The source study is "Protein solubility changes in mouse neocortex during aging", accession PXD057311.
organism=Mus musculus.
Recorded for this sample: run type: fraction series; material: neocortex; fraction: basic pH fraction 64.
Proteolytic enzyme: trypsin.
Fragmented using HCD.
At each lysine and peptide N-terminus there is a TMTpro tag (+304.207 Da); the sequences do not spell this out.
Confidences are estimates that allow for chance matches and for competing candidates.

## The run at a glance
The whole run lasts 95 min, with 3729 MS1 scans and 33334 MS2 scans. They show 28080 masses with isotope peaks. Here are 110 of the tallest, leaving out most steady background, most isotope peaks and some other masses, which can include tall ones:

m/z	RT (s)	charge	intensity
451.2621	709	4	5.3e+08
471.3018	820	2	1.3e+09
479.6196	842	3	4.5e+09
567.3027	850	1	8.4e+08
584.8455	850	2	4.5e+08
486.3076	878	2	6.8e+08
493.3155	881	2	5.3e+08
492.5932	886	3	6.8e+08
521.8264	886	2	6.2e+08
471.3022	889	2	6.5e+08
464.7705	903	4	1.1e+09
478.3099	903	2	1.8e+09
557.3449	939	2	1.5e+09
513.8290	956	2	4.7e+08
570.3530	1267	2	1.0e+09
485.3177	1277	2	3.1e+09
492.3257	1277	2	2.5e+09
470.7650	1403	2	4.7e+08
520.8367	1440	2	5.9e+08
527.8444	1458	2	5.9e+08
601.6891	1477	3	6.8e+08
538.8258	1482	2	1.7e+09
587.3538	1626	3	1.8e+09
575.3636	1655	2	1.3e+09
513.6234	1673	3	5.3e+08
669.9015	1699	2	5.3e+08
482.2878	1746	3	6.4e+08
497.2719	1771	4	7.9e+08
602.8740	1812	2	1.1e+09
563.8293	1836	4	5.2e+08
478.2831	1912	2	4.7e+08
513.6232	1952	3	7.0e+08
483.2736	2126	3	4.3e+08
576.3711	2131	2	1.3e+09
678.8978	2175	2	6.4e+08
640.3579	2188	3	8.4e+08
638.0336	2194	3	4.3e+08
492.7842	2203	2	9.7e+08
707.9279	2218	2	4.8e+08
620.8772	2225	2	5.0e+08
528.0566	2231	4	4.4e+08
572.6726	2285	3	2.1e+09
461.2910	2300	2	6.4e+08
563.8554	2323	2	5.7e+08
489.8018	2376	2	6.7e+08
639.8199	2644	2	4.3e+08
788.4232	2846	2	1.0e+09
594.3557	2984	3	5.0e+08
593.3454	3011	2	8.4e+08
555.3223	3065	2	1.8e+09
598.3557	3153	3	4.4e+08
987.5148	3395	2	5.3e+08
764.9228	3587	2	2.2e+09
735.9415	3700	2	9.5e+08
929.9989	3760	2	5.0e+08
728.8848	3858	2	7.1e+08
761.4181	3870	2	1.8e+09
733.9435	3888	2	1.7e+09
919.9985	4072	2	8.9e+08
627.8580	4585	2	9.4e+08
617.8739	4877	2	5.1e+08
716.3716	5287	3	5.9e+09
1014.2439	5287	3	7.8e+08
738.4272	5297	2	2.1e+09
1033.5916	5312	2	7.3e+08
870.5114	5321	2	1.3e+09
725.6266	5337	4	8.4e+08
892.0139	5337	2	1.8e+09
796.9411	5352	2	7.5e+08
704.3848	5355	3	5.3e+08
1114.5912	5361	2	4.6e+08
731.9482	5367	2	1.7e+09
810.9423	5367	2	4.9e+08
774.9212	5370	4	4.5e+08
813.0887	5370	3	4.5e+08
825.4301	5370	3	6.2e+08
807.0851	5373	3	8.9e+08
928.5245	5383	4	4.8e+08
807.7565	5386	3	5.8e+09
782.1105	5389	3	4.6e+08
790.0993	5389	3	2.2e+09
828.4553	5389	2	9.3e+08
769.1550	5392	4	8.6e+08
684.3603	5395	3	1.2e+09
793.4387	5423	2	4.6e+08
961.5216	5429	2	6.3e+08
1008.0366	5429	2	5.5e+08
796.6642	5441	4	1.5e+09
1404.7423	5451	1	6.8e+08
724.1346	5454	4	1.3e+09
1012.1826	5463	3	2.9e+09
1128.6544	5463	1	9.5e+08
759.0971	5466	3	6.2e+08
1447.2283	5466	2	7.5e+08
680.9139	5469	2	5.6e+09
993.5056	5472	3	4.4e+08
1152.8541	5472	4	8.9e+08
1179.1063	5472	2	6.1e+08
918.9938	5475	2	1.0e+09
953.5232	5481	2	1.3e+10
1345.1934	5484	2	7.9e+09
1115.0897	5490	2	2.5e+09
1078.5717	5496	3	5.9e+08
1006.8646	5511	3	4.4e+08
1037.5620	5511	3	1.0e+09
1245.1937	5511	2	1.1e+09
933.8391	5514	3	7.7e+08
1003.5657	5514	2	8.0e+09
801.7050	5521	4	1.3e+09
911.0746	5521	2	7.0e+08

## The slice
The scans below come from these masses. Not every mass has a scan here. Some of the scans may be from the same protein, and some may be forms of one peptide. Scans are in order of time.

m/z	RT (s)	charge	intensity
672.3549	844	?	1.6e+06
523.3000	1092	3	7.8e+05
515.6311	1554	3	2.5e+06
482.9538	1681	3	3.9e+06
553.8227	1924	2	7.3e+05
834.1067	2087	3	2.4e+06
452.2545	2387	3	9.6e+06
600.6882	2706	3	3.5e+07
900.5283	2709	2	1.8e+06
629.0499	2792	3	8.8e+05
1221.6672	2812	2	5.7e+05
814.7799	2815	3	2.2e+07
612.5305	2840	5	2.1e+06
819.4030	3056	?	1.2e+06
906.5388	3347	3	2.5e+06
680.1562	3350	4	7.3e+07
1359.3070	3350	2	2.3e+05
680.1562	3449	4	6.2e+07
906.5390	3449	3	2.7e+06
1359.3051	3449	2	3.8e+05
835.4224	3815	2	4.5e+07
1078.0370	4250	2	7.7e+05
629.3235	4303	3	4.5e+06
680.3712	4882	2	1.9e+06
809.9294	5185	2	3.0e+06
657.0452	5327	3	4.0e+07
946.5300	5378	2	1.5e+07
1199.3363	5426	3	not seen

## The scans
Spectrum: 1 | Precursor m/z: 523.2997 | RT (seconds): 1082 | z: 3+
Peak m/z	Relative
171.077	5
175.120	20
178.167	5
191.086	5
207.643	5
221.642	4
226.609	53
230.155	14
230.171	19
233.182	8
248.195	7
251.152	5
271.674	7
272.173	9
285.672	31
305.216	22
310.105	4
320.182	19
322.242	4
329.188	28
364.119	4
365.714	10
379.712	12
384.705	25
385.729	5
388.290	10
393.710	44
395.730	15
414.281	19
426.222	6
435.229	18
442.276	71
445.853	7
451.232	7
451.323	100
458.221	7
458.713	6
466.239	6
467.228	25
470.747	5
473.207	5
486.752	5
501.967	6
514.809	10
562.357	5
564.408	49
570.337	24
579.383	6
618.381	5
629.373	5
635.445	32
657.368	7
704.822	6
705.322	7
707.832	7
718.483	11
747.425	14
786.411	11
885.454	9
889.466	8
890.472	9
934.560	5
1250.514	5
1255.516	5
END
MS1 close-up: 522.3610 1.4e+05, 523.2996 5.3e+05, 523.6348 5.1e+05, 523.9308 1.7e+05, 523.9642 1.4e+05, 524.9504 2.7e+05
Annotation: 221.642 is b1 2+, 285.672 is b2 2+, 305.216 is tag ion, 320.182 is b3-H2O 2+, 329.188 is b3 2+, 364.119 is int SEM(ox), 384.705 is b4-H2O 2+, 393.710 is b4 2+, 414.281 is a1, 442.276 is b1, 451.323 is y1, 458.221 is b5-H2O 2+, 458.713 is b5-NH3 2+, 467.228 is b5 2+, 501.967 is prec-CH4SO 3+, 564.408 is y2, 570.337 is b2, 629.373 is a3, 635.445 is y3, 657.368 is b3, 718.483 is y4-CH4SO, 786.411 is b4, 934.560 is y6-CH4SO
Ranking:
1) HQSEM(ox)ALK 99%

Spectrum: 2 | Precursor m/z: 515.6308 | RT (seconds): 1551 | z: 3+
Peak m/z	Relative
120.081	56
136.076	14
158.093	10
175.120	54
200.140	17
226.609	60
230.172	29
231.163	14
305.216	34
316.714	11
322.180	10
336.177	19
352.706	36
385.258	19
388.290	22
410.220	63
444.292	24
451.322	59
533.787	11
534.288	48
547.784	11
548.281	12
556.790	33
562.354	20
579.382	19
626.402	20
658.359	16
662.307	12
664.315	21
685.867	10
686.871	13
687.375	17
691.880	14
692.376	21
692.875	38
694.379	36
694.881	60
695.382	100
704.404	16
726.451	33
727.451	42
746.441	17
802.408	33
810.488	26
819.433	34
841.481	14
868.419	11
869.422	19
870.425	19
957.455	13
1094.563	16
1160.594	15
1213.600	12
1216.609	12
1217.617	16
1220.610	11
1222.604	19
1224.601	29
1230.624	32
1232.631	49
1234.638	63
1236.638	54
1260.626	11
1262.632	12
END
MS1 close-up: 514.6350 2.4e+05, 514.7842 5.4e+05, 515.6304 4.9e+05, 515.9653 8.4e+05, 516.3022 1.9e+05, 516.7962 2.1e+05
Annotation: 120.081 is immonium F, 231.163 is b1 2+, 305.216 is tag ion, 352.706 is b3 2+, 410.220 is b4 2+, 451.322 is y1, 547.784 is b6 2+, 548.281 is b6 2+ iso1, 562.354 is y2-NH3, 579.382 is y2, 687.375 is b3-NH3, 704.404 is b3, 726.451 is y3, 802.408 is b4-NH3, 819.433 is b4, 841.481 is y4, 1094.563 is b6
Ranking:
1) RQDDFQK 99%

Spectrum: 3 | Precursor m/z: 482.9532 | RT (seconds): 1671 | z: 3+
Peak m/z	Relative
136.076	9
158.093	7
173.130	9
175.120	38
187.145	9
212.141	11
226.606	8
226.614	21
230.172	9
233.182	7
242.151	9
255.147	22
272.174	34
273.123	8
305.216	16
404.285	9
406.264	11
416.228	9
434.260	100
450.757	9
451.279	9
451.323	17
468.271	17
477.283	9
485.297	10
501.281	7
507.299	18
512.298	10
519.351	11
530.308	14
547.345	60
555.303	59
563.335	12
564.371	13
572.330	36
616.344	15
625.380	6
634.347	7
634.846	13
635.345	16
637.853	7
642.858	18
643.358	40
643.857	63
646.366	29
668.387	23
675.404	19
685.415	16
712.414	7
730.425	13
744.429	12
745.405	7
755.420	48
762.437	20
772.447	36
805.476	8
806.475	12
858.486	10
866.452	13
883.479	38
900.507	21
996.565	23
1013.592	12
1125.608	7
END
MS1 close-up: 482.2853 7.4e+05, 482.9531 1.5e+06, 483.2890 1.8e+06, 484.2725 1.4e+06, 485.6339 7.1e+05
Annotation: 158.093 is y1-NH3, 175.120 is y1, 242.151 is int IQ, 255.147 is y2-NH3, 272.174 is y2, 305.216 is tag ion, 406.264 is a1, 434.260 is b1, 450.757 is y8 2+, 468.271 is y4-NH3, 485.297 is y4, 507.299 is y9 2+, 519.351 is a2, 547.345 is b2, 555.303 is y5-NH3, 572.330 is y5, 668.387 is y6-NH3, 675.404 is b3, 685.415 is y6, 744.429 is b4-H2O, 745.405 is b4-NH3, 755.420 is y7-NH3, 762.437 is b4, 772.447 is y7, 883.479 is y8-NH3, 900.507 is y8, 996.565 is y9-NH3, 1013.592 is y9
Ranking:
1) EIQSLSGRPR 99%

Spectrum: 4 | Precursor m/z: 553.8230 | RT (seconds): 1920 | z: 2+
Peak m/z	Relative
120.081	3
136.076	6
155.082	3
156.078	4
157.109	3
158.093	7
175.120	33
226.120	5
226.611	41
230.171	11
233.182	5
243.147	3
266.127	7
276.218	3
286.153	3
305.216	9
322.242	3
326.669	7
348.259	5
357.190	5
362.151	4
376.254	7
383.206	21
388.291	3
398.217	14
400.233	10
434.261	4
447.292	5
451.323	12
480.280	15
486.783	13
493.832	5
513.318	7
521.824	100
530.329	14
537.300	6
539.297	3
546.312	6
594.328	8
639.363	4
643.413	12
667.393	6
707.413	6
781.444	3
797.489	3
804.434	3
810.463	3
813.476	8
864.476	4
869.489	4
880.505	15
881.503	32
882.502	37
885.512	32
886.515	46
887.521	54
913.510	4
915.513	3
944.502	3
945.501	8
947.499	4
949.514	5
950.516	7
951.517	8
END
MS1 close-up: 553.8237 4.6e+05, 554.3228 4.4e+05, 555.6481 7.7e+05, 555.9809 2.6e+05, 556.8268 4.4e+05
Annotation: 157.109 is y1-H2O, 158.093 is y1-NH3, 175.120 is y1, 286.153 is y3-NH3, 305.216 is tag ion, 348.259 is a1, 376.254 is b1, 383.206 is y4-NH3, 400.233 is y4, 447.292 is b2, 513.318 is y5, 521.824 is prec-CH4SO 2+, 530.329 is b3-CH4SO, 594.328 is b3, 643.413 is b4-CH4SO, 667.393 is y7-CH4SO, 707.413 is b4, 797.489 is b6-CH4SO
Ranking:
1) AAM(ox)LPGAR 98%

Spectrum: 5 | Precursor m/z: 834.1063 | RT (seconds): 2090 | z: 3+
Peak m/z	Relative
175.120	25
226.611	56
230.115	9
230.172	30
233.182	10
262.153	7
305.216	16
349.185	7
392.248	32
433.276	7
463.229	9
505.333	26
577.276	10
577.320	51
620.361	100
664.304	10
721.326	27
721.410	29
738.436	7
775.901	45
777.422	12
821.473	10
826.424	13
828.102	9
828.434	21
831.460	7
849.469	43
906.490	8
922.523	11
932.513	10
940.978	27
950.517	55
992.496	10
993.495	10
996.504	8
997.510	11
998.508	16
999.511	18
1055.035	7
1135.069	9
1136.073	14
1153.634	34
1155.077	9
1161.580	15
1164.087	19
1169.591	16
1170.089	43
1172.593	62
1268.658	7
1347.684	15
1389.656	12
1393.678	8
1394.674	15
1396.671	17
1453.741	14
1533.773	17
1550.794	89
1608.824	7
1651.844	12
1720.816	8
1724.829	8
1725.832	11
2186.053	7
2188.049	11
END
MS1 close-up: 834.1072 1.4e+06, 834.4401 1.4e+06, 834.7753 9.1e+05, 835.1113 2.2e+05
Annotation: 175.120 is y1, 230.115 is int TQ, 262.153 is y2, 305.216 is tag ion, 349.185 is y3, 392.248 is b1, 463.229 is y4, 505.333 is b2, 577.276 is y5, 577.320 is y8 2+, 620.361 is b3, 664.304 is y6, 721.326 is y7, 721.410 is b4, 775.901 is y13 2+, 821.473 is a5, 826.424 is y14 2+, 828.102 is prec-H2O 3+, 828.434 is prec-NH3 3+, 831.460 is b5-H2O, 849.469 is b5, 922.523 is a6, 932.513 is b6-H2O, 940.978 is y16 2+, 950.517 is b6, 1055.035 is y18 2+, 1153.634 is y8, 1155.077 is b18-NH3 2+, 1268.658 is y9, 1347.684 is b11, 1453.741 is y12, 1533.773 is y13-NH3, 1550.794 is y13, 1651.844 is y14
Ranking:
1) SIDTQTPGGADKGSNNSSR 99%

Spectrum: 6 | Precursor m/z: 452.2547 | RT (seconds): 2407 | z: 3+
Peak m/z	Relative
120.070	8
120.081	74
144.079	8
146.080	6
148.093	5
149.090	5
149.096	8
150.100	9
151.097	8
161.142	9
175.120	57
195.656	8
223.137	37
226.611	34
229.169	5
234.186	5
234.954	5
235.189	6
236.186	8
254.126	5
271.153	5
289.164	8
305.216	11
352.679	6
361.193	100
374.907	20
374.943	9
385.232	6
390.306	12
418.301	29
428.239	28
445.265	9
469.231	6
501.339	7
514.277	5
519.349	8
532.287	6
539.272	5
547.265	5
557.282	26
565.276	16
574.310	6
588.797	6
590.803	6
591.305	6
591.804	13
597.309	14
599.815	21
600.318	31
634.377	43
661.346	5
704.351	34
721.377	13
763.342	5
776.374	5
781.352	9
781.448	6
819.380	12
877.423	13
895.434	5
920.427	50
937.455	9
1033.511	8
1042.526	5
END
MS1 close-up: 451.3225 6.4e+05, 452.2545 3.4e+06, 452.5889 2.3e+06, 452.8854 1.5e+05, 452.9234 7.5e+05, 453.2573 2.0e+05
Annotation: 120.081 is immonium F, 175.120 is y1, 223.137 is y3 2+, 271.153 is int NR, 305.216 is tag ion, 352.679 is y5-NH3 2+, 361.193 is y5 2+, 390.306 is a1, 418.301 is b1, 428.239 is y3-NH3, 445.265 is y3, 469.231 is y7 2+, 501.339 is b2-H2O, 519.349 is b2, 547.265 is int FENR, 557.282 is y4-NH3, 574.310 is y4, 634.377 is b3, 704.351 is y5-NH3, 721.377 is y5, 781.448 is b4, 819.380 is y6-NH3, 920.427 is y7-NH3, 937.455 is y7
Ranking:
1) ITDFENRR 99%

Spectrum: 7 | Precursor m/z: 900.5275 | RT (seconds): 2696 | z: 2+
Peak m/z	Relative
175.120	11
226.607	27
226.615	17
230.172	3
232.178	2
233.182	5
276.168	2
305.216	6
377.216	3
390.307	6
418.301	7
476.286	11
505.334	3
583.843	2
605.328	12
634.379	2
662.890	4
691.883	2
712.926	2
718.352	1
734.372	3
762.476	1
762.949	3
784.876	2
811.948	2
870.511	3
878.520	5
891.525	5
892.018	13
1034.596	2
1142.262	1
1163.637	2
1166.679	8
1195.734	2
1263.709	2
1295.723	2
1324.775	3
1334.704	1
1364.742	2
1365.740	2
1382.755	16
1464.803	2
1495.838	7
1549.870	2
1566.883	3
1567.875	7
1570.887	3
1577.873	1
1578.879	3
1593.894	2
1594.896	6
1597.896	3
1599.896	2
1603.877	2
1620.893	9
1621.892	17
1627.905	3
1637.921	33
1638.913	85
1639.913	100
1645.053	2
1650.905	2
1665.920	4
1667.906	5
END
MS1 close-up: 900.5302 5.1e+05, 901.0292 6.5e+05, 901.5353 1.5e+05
Annotation: 175.120 is y1, 276.168 is y2, 305.216 is tag ion, 377.216 is y3, 390.307 is a1, 418.301 is b1, 476.286 is y4, 505.334 is b2, 583.843 is y7 2+, 605.328 is y5, 634.379 is b3, 662.890 is b6 2+, 691.883 is y9 2+, 734.372 is y6, 762.949 is b8 2+, 891.525 is prec-H2O 2+, 892.018 is prec-NH3 2+, 1166.679 is y7, 1195.734 is b5, 1295.723 is y8, 1324.775 is b6, 1364.742 is y9-H2O, 1365.740 is y9-NH3, 1382.755 is y9
Ranking:
1) ISEKEEVTTR 99%

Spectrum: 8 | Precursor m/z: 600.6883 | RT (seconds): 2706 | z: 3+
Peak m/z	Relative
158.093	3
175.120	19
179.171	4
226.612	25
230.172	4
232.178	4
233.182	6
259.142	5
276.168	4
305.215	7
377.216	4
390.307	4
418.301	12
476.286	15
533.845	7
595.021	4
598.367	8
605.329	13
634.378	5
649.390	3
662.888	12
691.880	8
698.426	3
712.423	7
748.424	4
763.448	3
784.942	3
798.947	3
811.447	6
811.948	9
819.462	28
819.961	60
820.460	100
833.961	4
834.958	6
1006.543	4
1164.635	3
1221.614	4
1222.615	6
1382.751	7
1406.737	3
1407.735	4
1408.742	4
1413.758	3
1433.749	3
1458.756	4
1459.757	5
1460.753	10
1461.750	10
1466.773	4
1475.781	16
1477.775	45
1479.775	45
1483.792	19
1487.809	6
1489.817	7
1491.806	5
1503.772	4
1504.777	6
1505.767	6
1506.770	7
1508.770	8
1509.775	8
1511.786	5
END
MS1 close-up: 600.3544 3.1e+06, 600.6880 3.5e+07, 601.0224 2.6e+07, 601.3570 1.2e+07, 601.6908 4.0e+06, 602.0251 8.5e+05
Same neutral mass as scan 7, in a different charge state and at about the same time. Shared peaks include that scan's b6 2+, y1, y2, y3, y4, y5, y9 and y9 2+.
Annotation: 158.093 is y1-NH3, 175.120 is y1, 259.142 is y2-NH3, 276.168 is y2, 305.215 is tag ion, 377.216 is y3, 390.307 is a1, 418.301 is b1, 476.286 is y4, 533.845 is b4 2+, 598.367 is b5 2+, 605.329 is y5, 634.378 is b3, 662.888 is b6 2+, 691.880 is y9 2+, 712.423 is b7 2+, 1382.751 is y9
Ranking:
1) ISEKEEVTTR 99%

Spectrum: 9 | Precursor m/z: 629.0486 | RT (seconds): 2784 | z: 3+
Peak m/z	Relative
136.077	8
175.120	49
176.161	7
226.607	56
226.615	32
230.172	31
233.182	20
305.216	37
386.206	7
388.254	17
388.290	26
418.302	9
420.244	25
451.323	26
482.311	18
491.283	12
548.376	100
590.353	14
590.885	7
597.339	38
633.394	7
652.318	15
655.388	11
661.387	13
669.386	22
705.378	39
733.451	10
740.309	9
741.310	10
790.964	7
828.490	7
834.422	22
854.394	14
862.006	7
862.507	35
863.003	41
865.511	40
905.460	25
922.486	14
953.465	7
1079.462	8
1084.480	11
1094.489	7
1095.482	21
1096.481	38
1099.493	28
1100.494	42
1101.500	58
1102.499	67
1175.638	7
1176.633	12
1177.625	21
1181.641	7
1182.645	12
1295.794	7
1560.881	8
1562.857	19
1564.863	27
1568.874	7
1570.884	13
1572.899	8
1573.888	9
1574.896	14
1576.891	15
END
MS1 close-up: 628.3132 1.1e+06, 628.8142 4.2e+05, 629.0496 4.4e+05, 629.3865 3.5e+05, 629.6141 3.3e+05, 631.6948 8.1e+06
Annotation: 305.216 is tag ion, 420.244 is b1, 451.323 is y1, 491.283 is b2, 548.376 is y2, 590.353 is b3, 590.885 is y5 2+, 633.394 is int EAK, 669.386 is b7 2+, 705.378 is b4, 733.451 is y8 2+, 834.422 is b5, 905.460 is b6, 1295.794 is y6
Ranking:
1) DAVDEAKPK 99%

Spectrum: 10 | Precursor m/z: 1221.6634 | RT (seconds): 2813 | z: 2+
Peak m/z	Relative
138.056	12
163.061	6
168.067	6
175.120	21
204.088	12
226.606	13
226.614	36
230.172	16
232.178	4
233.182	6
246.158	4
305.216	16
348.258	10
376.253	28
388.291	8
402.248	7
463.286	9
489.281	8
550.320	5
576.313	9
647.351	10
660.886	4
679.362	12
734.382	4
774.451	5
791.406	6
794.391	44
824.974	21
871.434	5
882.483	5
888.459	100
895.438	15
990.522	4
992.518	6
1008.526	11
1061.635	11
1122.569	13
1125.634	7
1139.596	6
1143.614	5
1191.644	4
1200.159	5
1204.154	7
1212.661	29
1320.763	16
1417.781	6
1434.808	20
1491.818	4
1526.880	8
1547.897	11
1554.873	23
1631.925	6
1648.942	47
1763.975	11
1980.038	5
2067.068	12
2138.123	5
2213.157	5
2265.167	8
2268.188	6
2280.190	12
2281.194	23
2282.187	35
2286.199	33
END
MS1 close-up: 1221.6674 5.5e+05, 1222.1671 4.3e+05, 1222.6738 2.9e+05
Annotation: 175.120 is y1, 246.158 is y2, 305.216 is tag ion, 348.258 is a1, 376.253 is b1, 402.248 is y4, 463.286 is b2, 489.281 is y5, 550.320 is b3, 576.313 is y6, 647.351 is y7, 660.886 is y11 2+, 679.362 is b4, 734.382 is y8, 774.451 is y13 2+, 791.406 is y9, 794.391 is b5, 824.974 is y14 2+, 871.434 is y10-NH3, 882.483 is y15 2+, 888.459 is y10, 895.438 is b6, 990.522 is y17 2+, 1008.526 is b7, 1122.569 is b8, 1212.661 is prec-H2O 2+, 1320.763 is y11, 1417.781 is y12-NH3, 1434.808 is y12, 1526.880 is a9, 1547.897 is y13, 1554.873 is b9, 1631.925 is y14-NH3, 1648.942 is y14, 1763.975 is y15, 1980.038 is y17, 2067.068 is y18
Ranking:
1) ASSEDTLNKPGSASSGVAR 99%

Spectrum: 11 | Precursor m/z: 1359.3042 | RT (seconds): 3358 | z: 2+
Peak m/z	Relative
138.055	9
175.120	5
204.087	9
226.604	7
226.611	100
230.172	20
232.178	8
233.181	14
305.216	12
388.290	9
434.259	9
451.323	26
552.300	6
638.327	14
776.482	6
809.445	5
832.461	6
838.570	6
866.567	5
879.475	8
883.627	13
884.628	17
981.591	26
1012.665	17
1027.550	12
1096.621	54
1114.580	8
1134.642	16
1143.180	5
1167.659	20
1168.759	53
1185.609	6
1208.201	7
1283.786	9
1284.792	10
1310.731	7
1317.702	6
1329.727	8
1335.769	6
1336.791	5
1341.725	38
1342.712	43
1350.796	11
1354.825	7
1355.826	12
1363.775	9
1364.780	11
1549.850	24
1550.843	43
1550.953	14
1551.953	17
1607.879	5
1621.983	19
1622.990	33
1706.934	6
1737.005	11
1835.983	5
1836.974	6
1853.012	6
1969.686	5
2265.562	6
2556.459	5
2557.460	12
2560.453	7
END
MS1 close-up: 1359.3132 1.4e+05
Annotation: 305.216 is tag ion, 434.259 is b1, 451.323 is y1, 838.570 is a2, 866.567 is b2, 883.627 is y2, 981.591 is b3, 1012.665 is y3, 1096.621 is b4, 1167.659 is b5, 1168.759 is y5, 1283.786 is y6, 1284.792 is y6 iso1, 1350.796 is prec-NH3 2+, 1354.825 is y7, 1363.775 is b7, 1364.780 is b7 iso1, 1549.850 is b9, 1550.843 is b9 iso1, 1550.953 is y9, 1551.953 is y9 iso1, 1621.983 is y10, 1622.990 is y10 iso1, 1737.005 is y11
Ranking:
1) EKDDAPVADGVEKK 99%

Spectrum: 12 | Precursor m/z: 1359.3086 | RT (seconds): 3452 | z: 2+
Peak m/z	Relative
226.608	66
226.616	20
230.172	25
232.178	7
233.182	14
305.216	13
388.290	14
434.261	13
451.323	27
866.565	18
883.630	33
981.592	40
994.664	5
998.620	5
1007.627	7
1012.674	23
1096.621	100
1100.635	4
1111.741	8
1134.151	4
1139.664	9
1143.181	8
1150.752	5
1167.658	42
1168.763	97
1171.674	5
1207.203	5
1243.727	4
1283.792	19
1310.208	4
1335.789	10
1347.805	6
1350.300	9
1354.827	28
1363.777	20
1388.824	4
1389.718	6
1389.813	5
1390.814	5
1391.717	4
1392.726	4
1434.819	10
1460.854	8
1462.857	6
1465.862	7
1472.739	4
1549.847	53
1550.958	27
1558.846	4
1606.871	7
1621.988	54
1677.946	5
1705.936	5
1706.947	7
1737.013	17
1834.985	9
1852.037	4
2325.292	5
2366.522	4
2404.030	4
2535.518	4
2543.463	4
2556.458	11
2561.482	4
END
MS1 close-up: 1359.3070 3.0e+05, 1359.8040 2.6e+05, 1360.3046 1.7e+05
The same precursor as scan 11, but 2 min later. The peaks in common include that scan's y2, y3, y5, y6, y7, y9, y10 and y11.
Annotation: 305.216 is tag ion, 434.261 is b1, 451.323 is y1, 866.565 is b2, 883.630 is y2, 981.592 is b3, 994.664 is y3-H2O, 1012.674 is y3, 1096.621 is b4, 1111.741 is y4, 1134.151 is b13 2+, 1139.664 is a5, 1150.752 is y5-H2O, 1167.658 is b5, 1168.763 is y5, 1283.792 is y6, 1335.789 is a7, 1350.300 is prec-H2O 2+, 1354.827 is y7, 1363.777 is b7, 1434.819 is b8, 1549.847 is b9, 1550.958 is y9, 1606.871 is b10, 1621.988 is y10, 1677.946 is a11, 1705.936 is b11, 1706.947 is b11 iso1, 1737.013 is y11, 1834.985 is b12, 1852.037 is y12
Ranking:
1) EKDDAPVADGVEKK 99%

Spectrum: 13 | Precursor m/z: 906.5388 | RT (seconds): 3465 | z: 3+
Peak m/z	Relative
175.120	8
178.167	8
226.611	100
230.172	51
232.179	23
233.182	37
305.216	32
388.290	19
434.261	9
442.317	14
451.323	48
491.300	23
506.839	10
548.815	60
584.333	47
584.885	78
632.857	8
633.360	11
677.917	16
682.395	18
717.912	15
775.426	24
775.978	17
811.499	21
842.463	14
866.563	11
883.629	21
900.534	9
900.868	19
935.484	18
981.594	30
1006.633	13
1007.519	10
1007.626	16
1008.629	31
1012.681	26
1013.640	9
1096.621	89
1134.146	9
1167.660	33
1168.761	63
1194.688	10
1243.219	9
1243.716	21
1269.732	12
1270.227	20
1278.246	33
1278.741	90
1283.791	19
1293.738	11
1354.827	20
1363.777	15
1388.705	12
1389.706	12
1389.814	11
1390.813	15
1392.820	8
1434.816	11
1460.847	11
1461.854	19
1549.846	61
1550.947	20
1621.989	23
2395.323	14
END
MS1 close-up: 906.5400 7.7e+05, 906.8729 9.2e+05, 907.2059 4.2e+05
The same neutral mass as scan 11, in a different charge state, but 2 min later. Recurring here: that scan's b9, y1, y2, y5, y6, y7, y9 and y10.
Annotation: 305.216 is tag ion, 434.261 is b1, 442.317 is y2 2+, 451.323 is y1, 491.300 is b3 2+, 506.839 is y3 2+, 548.815 is b4 2+, 584.333 is b5 2+, 584.885 is y5 2+, 632.857 is b6 2+, 633.360 is b6 2+ iso1, 677.917 is y7 2+, 682.395 is b7 2+, 717.912 is b8 2+, 775.426 is b9 2+, 775.978 is y9 2+, 811.499 is y10 2+, 866.563 is b2, 883.629 is y2, 900.534 is prec-H2O 3+, 900.868 is prec-NH3 3+, 981.594 is b3, 1096.621 is b4, 1134.146 is b13 2+, 1167.660 is b5, 1168.761 is y5, 1283.791 is y6, 1354.827 is y7, 1363.777 is b7, 1434.816 is b8, 1549.846 is b9, 1550.947 is y9, 1621.989 is y10
Ranking:
1) EKDDAPVADGVEKK 99%

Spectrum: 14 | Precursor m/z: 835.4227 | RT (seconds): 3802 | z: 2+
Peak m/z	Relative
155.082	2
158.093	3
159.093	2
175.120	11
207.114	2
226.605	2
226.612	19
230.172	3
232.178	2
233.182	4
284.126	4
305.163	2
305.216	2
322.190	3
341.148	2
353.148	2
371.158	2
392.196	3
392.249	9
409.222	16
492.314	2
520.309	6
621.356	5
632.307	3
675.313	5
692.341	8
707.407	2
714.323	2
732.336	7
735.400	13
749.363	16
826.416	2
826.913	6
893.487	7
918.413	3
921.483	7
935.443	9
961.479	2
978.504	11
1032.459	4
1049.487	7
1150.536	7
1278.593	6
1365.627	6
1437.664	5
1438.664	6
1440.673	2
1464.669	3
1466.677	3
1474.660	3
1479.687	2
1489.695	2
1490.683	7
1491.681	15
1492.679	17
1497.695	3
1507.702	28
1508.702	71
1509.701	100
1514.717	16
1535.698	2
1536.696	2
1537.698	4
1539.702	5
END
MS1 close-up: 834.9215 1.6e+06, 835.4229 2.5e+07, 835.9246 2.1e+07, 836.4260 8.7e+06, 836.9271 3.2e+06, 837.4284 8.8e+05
Annotation: 158.093 is y1-NH3, 159.093 is immonium W, 175.120 is y1, 284.126 is int PGE, 305.163 is y2-NH3, 305.216 is tag ion, 322.190 is y2, 341.148 is int GPGE, 371.158 is int PGES, 392.196 is y3-NH3, 392.249 is b1, 409.222 is y3, 492.314 is a2, 520.309 is b2, 621.356 is b3, 675.313 is y6-NH3, 692.341 is y6, 707.407 is a4, 732.336 is y7-NH3, 735.400 is b4, 749.363 is y7, 826.416 is prec-H2O 2+, 826.913 is prec-NH3 2+, 893.487 is a5, 918.413 is y8-NH3, 921.483 is b5, 935.443 is y8, 961.479 is b6-NH3, 978.504 is b6, 1032.459 is y9-NH3, 1049.487 is y9, 1150.536 is y10, 1278.593 is y11
Ranking:
1) SQTNWGPGESFR 99%

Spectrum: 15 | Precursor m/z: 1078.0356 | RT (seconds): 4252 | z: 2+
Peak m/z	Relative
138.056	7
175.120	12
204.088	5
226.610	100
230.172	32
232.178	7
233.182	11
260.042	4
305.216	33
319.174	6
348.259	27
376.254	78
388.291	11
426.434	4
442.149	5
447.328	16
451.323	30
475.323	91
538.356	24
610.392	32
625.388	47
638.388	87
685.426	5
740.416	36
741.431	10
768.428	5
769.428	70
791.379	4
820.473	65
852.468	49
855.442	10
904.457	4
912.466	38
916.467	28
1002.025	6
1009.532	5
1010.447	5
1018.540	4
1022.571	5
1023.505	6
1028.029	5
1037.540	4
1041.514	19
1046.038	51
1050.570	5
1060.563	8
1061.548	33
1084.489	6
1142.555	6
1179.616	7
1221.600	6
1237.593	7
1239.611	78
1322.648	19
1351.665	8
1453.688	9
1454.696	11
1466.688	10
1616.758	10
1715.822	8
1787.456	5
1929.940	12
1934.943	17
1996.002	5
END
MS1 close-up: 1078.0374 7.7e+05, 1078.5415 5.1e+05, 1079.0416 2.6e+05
Annotation: 305.216 is tag ion, 348.259 is a1, 376.254 is b1, 442.149 is int YMM(ox), 447.328 is a2, 451.323 is y1, 475.323 is b2, 538.356 is y2, 610.392 is a3, 625.388 is y3, 638.388 is b3, 740.416 is y4, 741.431 is a4, 769.428 is b4, 852.468 is b5-CH4SO, 855.442 is y5, 912.466 is y6, 916.467 is b5, 1023.505 is y7-H2O, 1041.514 is y7, 1046.038 is prec-CH4SO 2+, 1050.570 is b7-CH4SO, 1142.555 is y8, 1179.616 is b8-CH4SO, 1221.600 is y9-H2O, 1239.611 is y9, 1322.648 is y10-CH4SO, 1351.665 is b10-CH4SO, 1453.688 is y11-CH4SO, 1454.696 is y11-CH4SO iso1, 1466.688 is b11-CH4SO, 1616.758 is y12-CH4SO, 1715.822 is y13-CH4SO
Ranking:
1) AVYMM(ox)PTEGDDSSK 99%

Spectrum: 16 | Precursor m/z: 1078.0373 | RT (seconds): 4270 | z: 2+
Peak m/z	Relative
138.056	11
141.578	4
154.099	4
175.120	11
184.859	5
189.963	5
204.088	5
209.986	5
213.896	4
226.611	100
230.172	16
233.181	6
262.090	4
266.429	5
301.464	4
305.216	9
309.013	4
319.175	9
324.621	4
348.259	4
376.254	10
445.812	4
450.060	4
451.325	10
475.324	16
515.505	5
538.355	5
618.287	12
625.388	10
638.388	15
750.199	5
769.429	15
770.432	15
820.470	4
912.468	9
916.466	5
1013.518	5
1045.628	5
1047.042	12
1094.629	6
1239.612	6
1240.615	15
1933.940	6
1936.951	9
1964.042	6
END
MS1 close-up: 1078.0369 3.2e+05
Same precursor as scan 15 and at about the same time. The peaks in common include that scan's b3, b4, b5, y1, y2, y3, y6 and y9.
Annotation: 305.216 is tag ion, 348.259 is a1, 376.254 is b1, 451.325 is y1, 475.324 is b2, 538.355 is y2, 625.388 is y3, 638.388 is b3, 769.429 is b4, 912.468 is y6, 916.466 is b5, 1013.518 is b6, 1239.612 is y9
Ranking:
1) AVYMM(ox)PTEGDDSSK 98%

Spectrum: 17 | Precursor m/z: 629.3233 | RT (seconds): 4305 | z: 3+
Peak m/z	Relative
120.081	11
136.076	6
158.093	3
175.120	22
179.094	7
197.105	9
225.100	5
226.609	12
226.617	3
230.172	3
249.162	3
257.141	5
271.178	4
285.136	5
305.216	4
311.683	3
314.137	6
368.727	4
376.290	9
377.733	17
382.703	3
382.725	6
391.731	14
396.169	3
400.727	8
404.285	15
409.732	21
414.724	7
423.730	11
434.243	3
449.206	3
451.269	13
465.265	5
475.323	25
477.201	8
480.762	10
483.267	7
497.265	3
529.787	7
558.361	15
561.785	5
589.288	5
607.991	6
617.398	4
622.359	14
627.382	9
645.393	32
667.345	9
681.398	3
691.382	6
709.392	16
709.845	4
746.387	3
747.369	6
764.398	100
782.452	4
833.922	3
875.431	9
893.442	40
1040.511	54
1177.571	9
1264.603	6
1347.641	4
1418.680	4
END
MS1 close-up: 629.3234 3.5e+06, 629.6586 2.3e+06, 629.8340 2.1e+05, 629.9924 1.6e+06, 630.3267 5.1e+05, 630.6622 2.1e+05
Annotation: 120.081 is immonium F, 136.076 is immonium Y, 158.093 is y1-NH3, 175.120 is y1, 197.105 is int SH-CO, 225.100 is int SH, 257.141 is int HF-CO, 271.178 is y2-NH3, 285.136 is int HF, 305.216 is tag ion, 314.137 is int EPS, 376.290 is a1, 382.703 is y6 2+, 404.285 is b1, 414.724 is b5-H2O 2+, 423.730 is b5 2+, 434.243 is y3-NH3, 451.269 is y3, 475.323 is b2, 477.201 is int PSEY, 497.265 is b6 2+, 558.361 is b3-CH4SO, 561.785 is b7 2+, 589.288 is y9 2+, 607.991 is prec-CH4SO 3+, 622.359 is b3, 645.393 is b4-CH4SO, 667.345 is y5, 681.398 is a4, 691.382 is b4-H2O, 709.392 is b4, 746.387 is y6-H2O, 747.369 is y6-NH3, 764.398 is y6, 782.452 is b5-CH4SO, 875.431 is y7-H2O, 893.442 is y7, 1040.511 is y8, 1177.571 is y9, 1264.603 is y10, 1347.641 is y11-CH4SO, 1418.680 is y12-CH4SO
Ranking:
1) VAM(ox)SHFEPSEYIR 99%

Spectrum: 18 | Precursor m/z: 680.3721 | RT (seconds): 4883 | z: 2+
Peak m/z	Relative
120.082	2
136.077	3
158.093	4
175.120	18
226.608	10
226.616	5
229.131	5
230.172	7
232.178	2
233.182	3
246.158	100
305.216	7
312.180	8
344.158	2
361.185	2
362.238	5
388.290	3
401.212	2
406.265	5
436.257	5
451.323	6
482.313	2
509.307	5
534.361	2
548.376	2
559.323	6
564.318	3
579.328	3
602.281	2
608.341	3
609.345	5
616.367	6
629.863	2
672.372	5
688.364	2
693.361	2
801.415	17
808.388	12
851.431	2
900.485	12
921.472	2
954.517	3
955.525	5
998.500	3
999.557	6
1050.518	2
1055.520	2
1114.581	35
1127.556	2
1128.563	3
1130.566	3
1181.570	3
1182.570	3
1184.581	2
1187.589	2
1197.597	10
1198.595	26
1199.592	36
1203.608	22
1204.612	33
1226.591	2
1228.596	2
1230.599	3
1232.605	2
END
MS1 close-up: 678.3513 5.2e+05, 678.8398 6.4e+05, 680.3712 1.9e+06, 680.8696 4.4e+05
Annotation: 120.082 is immonium F, 136.077 is immonium Y, 158.093 is y1-NH3, 175.120 is y1, 229.131 is y2-NH3, 246.158 is y2, 305.216 is tag ion, 344.158 is y3-NH3, 361.185 is y3, 362.238 is b1, 509.307 is b2, 559.323 is y5, 672.372 is b3, 688.364 is y6, 801.415 is b4, 851.431 is y7, 900.485 is b5, 998.500 is y8, 999.557 is b6, 1114.581 is b7
Ranking:
1) GFYEVVDAR 99%

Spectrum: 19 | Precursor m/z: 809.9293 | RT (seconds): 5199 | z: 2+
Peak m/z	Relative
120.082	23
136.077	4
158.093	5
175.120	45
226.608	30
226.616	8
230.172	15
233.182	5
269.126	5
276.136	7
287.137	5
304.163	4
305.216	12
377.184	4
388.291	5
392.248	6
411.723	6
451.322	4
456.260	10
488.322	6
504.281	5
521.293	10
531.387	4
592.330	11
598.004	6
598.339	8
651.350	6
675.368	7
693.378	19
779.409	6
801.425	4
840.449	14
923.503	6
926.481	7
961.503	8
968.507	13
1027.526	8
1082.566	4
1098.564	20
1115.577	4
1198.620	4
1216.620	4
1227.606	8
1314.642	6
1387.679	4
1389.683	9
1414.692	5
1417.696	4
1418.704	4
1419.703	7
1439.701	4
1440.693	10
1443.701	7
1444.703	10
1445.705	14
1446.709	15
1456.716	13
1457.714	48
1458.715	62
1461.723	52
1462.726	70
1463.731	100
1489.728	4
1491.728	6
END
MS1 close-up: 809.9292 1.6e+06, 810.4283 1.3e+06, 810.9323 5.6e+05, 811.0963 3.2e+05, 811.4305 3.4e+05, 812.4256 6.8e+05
Annotation: 120.082 is immonium F, 158.093 is y1-NH3, 175.120 is y1, 287.137 is y2-NH3, 304.163 is y2, 305.216 is tag ion, 377.184 is int TFQ, 392.248 is b1, 504.281 is y4, 521.293 is b2, 592.330 is b3, 651.350 is y5, 675.368 is b4-H2O, 693.378 is b4, 779.409 is y6, 840.449 is b5, 926.481 is y7, 968.507 is b6, 1027.526 is y8, 1098.564 is y9, 1115.577 is b7, 1198.620 is b8-H2O, 1216.620 is b8, 1227.606 is y10
Ranking:
1) SEATFQFTVER 99%

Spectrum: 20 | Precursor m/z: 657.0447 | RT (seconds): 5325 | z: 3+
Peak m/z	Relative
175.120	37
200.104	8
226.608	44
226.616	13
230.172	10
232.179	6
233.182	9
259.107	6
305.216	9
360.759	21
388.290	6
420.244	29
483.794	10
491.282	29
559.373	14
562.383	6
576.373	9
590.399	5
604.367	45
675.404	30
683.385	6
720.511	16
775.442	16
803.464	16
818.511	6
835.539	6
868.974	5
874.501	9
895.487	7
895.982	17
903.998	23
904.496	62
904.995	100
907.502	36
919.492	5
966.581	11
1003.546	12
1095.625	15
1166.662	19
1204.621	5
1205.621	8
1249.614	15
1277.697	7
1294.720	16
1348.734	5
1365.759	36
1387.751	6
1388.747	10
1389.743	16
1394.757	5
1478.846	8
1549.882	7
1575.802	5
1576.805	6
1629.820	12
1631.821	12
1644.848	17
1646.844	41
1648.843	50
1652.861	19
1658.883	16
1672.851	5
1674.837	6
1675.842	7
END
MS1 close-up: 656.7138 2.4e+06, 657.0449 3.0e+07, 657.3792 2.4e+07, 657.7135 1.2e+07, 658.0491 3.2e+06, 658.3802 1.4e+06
Annotation: 175.120 is y1, 200.104 is int AQ, 305.216 is tag ion, 360.759 is y3 2+, 420.244 is b1, 483.794 is y5 2+, 491.282 is b2, 576.373 is a3, 590.399 is y2-NH3, 604.367 is b3, 675.404 is b4, 683.385 is y9 2+, 720.511 is y3, 775.442 is y11 2+, 803.464 is b5, 818.511 is y4-NH3, 835.539 is y4, 874.501 is b6, 966.581 is y5, 1003.546 is b7, 1095.625 is y6, 1166.662 is y7, 1249.614 is b9, 1277.697 is y8-NH3, 1294.720 is y8, 1348.734 is y9-NH3, 1365.759 is y9, 1478.846 is y10, 1549.882 is y11
Ranking:
1) DAIAQAEMDLKR 99%

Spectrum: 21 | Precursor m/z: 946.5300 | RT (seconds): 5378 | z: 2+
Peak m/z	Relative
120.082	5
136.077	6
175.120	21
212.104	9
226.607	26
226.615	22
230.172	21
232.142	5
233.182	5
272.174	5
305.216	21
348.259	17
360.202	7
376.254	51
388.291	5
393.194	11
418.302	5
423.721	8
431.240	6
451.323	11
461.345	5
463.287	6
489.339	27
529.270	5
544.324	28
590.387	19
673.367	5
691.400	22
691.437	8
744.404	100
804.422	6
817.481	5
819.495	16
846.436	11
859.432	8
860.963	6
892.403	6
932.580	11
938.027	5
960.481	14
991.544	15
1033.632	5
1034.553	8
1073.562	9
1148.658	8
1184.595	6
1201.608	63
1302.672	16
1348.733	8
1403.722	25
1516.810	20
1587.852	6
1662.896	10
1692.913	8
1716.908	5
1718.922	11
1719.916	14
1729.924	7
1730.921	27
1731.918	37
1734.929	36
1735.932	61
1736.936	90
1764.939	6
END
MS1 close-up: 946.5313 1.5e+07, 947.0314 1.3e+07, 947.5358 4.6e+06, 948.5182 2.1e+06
Annotation: 175.120 is y1, 232.142 is y2, 305.216 is tag ion, 348.259 is a1, 360.202 is y3, 376.254 is b1, 431.240 is y4, 461.345 is a2, 489.339 is b2, 544.324 is y5, 590.387 is b3, 673.367 is y6, 691.437 is b4, 744.404 is y7, 819.495 is b5, 859.432 is y8, 932.580 is b6, 960.481 is y9, 1033.632 is b7, 1073.562 is y10, 1148.658 is b8, 1184.595 is y11-NH3, 1302.672 is y12, 1348.733 is b10, 1403.722 is y13, 1516.810 is y14
Ranking:
1) ALTTQLTDAELAQGR 99%

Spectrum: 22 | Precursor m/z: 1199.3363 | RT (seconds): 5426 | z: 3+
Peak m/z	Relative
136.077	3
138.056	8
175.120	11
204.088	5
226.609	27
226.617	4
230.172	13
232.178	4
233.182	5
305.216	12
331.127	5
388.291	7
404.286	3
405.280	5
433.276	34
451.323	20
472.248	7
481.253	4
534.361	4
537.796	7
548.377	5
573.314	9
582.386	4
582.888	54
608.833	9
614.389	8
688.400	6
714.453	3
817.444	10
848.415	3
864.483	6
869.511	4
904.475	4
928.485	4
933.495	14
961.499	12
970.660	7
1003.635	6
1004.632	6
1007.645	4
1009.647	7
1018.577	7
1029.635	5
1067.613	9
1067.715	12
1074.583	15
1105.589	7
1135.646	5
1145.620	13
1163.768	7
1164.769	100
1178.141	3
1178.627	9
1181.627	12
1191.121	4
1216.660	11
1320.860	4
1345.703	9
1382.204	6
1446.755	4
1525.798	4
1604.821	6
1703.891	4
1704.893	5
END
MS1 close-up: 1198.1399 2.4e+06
Annotation: 305.216 is tag ion, 331.127 is int SQD, 405.280 is a1, 433.276 is b1, 451.323 is y1, 534.361 is y4 2+, 582.888 is y5 2+, 688.400 is b4, 714.453 is int PPSK, 817.444 is b5, 904.475 is b6, 961.499 is b7, 970.660 is y3, 1067.715 is y4, 1074.583 is b8, 1145.620 is b9, 1164.769 is y5, 1216.660 is b10, 1320.860 is y7, 1345.703 is b11, 1446.755 is b12, 1604.821 is b14, 1703.891 is b15, 1704.893 is b15 iso1
Ranking:
1) QPSAESGLAAETSAVSQDLEGVPPSKK 99%

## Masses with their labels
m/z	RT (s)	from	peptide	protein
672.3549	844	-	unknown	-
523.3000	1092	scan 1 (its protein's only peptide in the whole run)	HQSEM(ox)ALK	Dock9 (rests on one peptide)
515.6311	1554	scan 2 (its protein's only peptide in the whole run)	RQDDFQK	Tex10 (rests on one peptide)
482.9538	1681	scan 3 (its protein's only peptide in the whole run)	EIQSLSGRPR	Crtc3 (rests on one peptide)
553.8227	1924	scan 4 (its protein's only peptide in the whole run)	AAM(ox)LPGAR	Xrn2 (rests on one peptide)
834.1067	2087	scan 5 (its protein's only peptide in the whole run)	SIDTQTPGGADKGSNNSSR	Fam117b (rests on one peptide)
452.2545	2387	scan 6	ITDFENRR	Usp7
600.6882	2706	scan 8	ISEKEEVTTR	Lmnb2
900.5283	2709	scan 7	ISEKEEVTTR	Lmnb2
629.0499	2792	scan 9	DAVDEAKPK	Gap43
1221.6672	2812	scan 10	ASSEDTLNKPGSASSGVAR	Specc1
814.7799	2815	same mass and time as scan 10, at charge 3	ASSEDTLNKPGSASSGVAR	Specc1
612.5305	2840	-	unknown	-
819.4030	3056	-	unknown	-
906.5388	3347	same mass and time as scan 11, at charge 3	EKDDAPVADGVEKK	Gap43
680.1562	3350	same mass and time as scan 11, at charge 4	EKDDAPVADGVEKK	Gap43
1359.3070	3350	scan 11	EKDDAPVADGVEKK	Gap43
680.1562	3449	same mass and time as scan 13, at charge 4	EKDDAPVADGVEKK	Gap43
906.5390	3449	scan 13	EKDDAPVADGVEKK	Gap43
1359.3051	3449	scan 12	EKDDAPVADGVEKK	Gap43
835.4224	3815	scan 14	SQTNWGPGESFR	Lmnb2
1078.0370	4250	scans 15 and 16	AVYMM(ox)PTEGDDSSK	Usp7
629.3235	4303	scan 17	VAM(ox)SHFEPSEYIR	Aco2
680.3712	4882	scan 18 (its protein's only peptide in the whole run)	GFYEVVDAR	Hecw2 (rests on one peptide)
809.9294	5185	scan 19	SEATFQFTVER	Usp7
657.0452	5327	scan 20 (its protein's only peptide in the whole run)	DAIAQAEMDLKR	Mcu (rests on one peptide)
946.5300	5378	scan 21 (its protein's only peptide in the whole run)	ALTTQLTDAELAQGR	Me2 (rests on one peptide)
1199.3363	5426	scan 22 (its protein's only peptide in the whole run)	QPSAESGLAAETSAVSQDLEGVPPSKK	Bcl7a (rests on one peptide)

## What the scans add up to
- Scans 6, 15, 16 and 19: 3 peptides of Ubiquitin carboxyl-terminal hydrolase 7 (Usp7, Q6A4J8). These scans cover residues 68-78, 242-255 and 886-893 of its 1103 residues.
- Scans 7, 8 and 14: 2 peptides of Lamin-B2 (Lmnb2, P21619). These scans cover residues 56-65 and 526-537 of its 596 residues.
- Scans 9, 11, 12 and 13: 2 peptides of Neuromodulin (Gap43, P06837). These scans cover residues 68-81 and 200-208 of its 227 residues.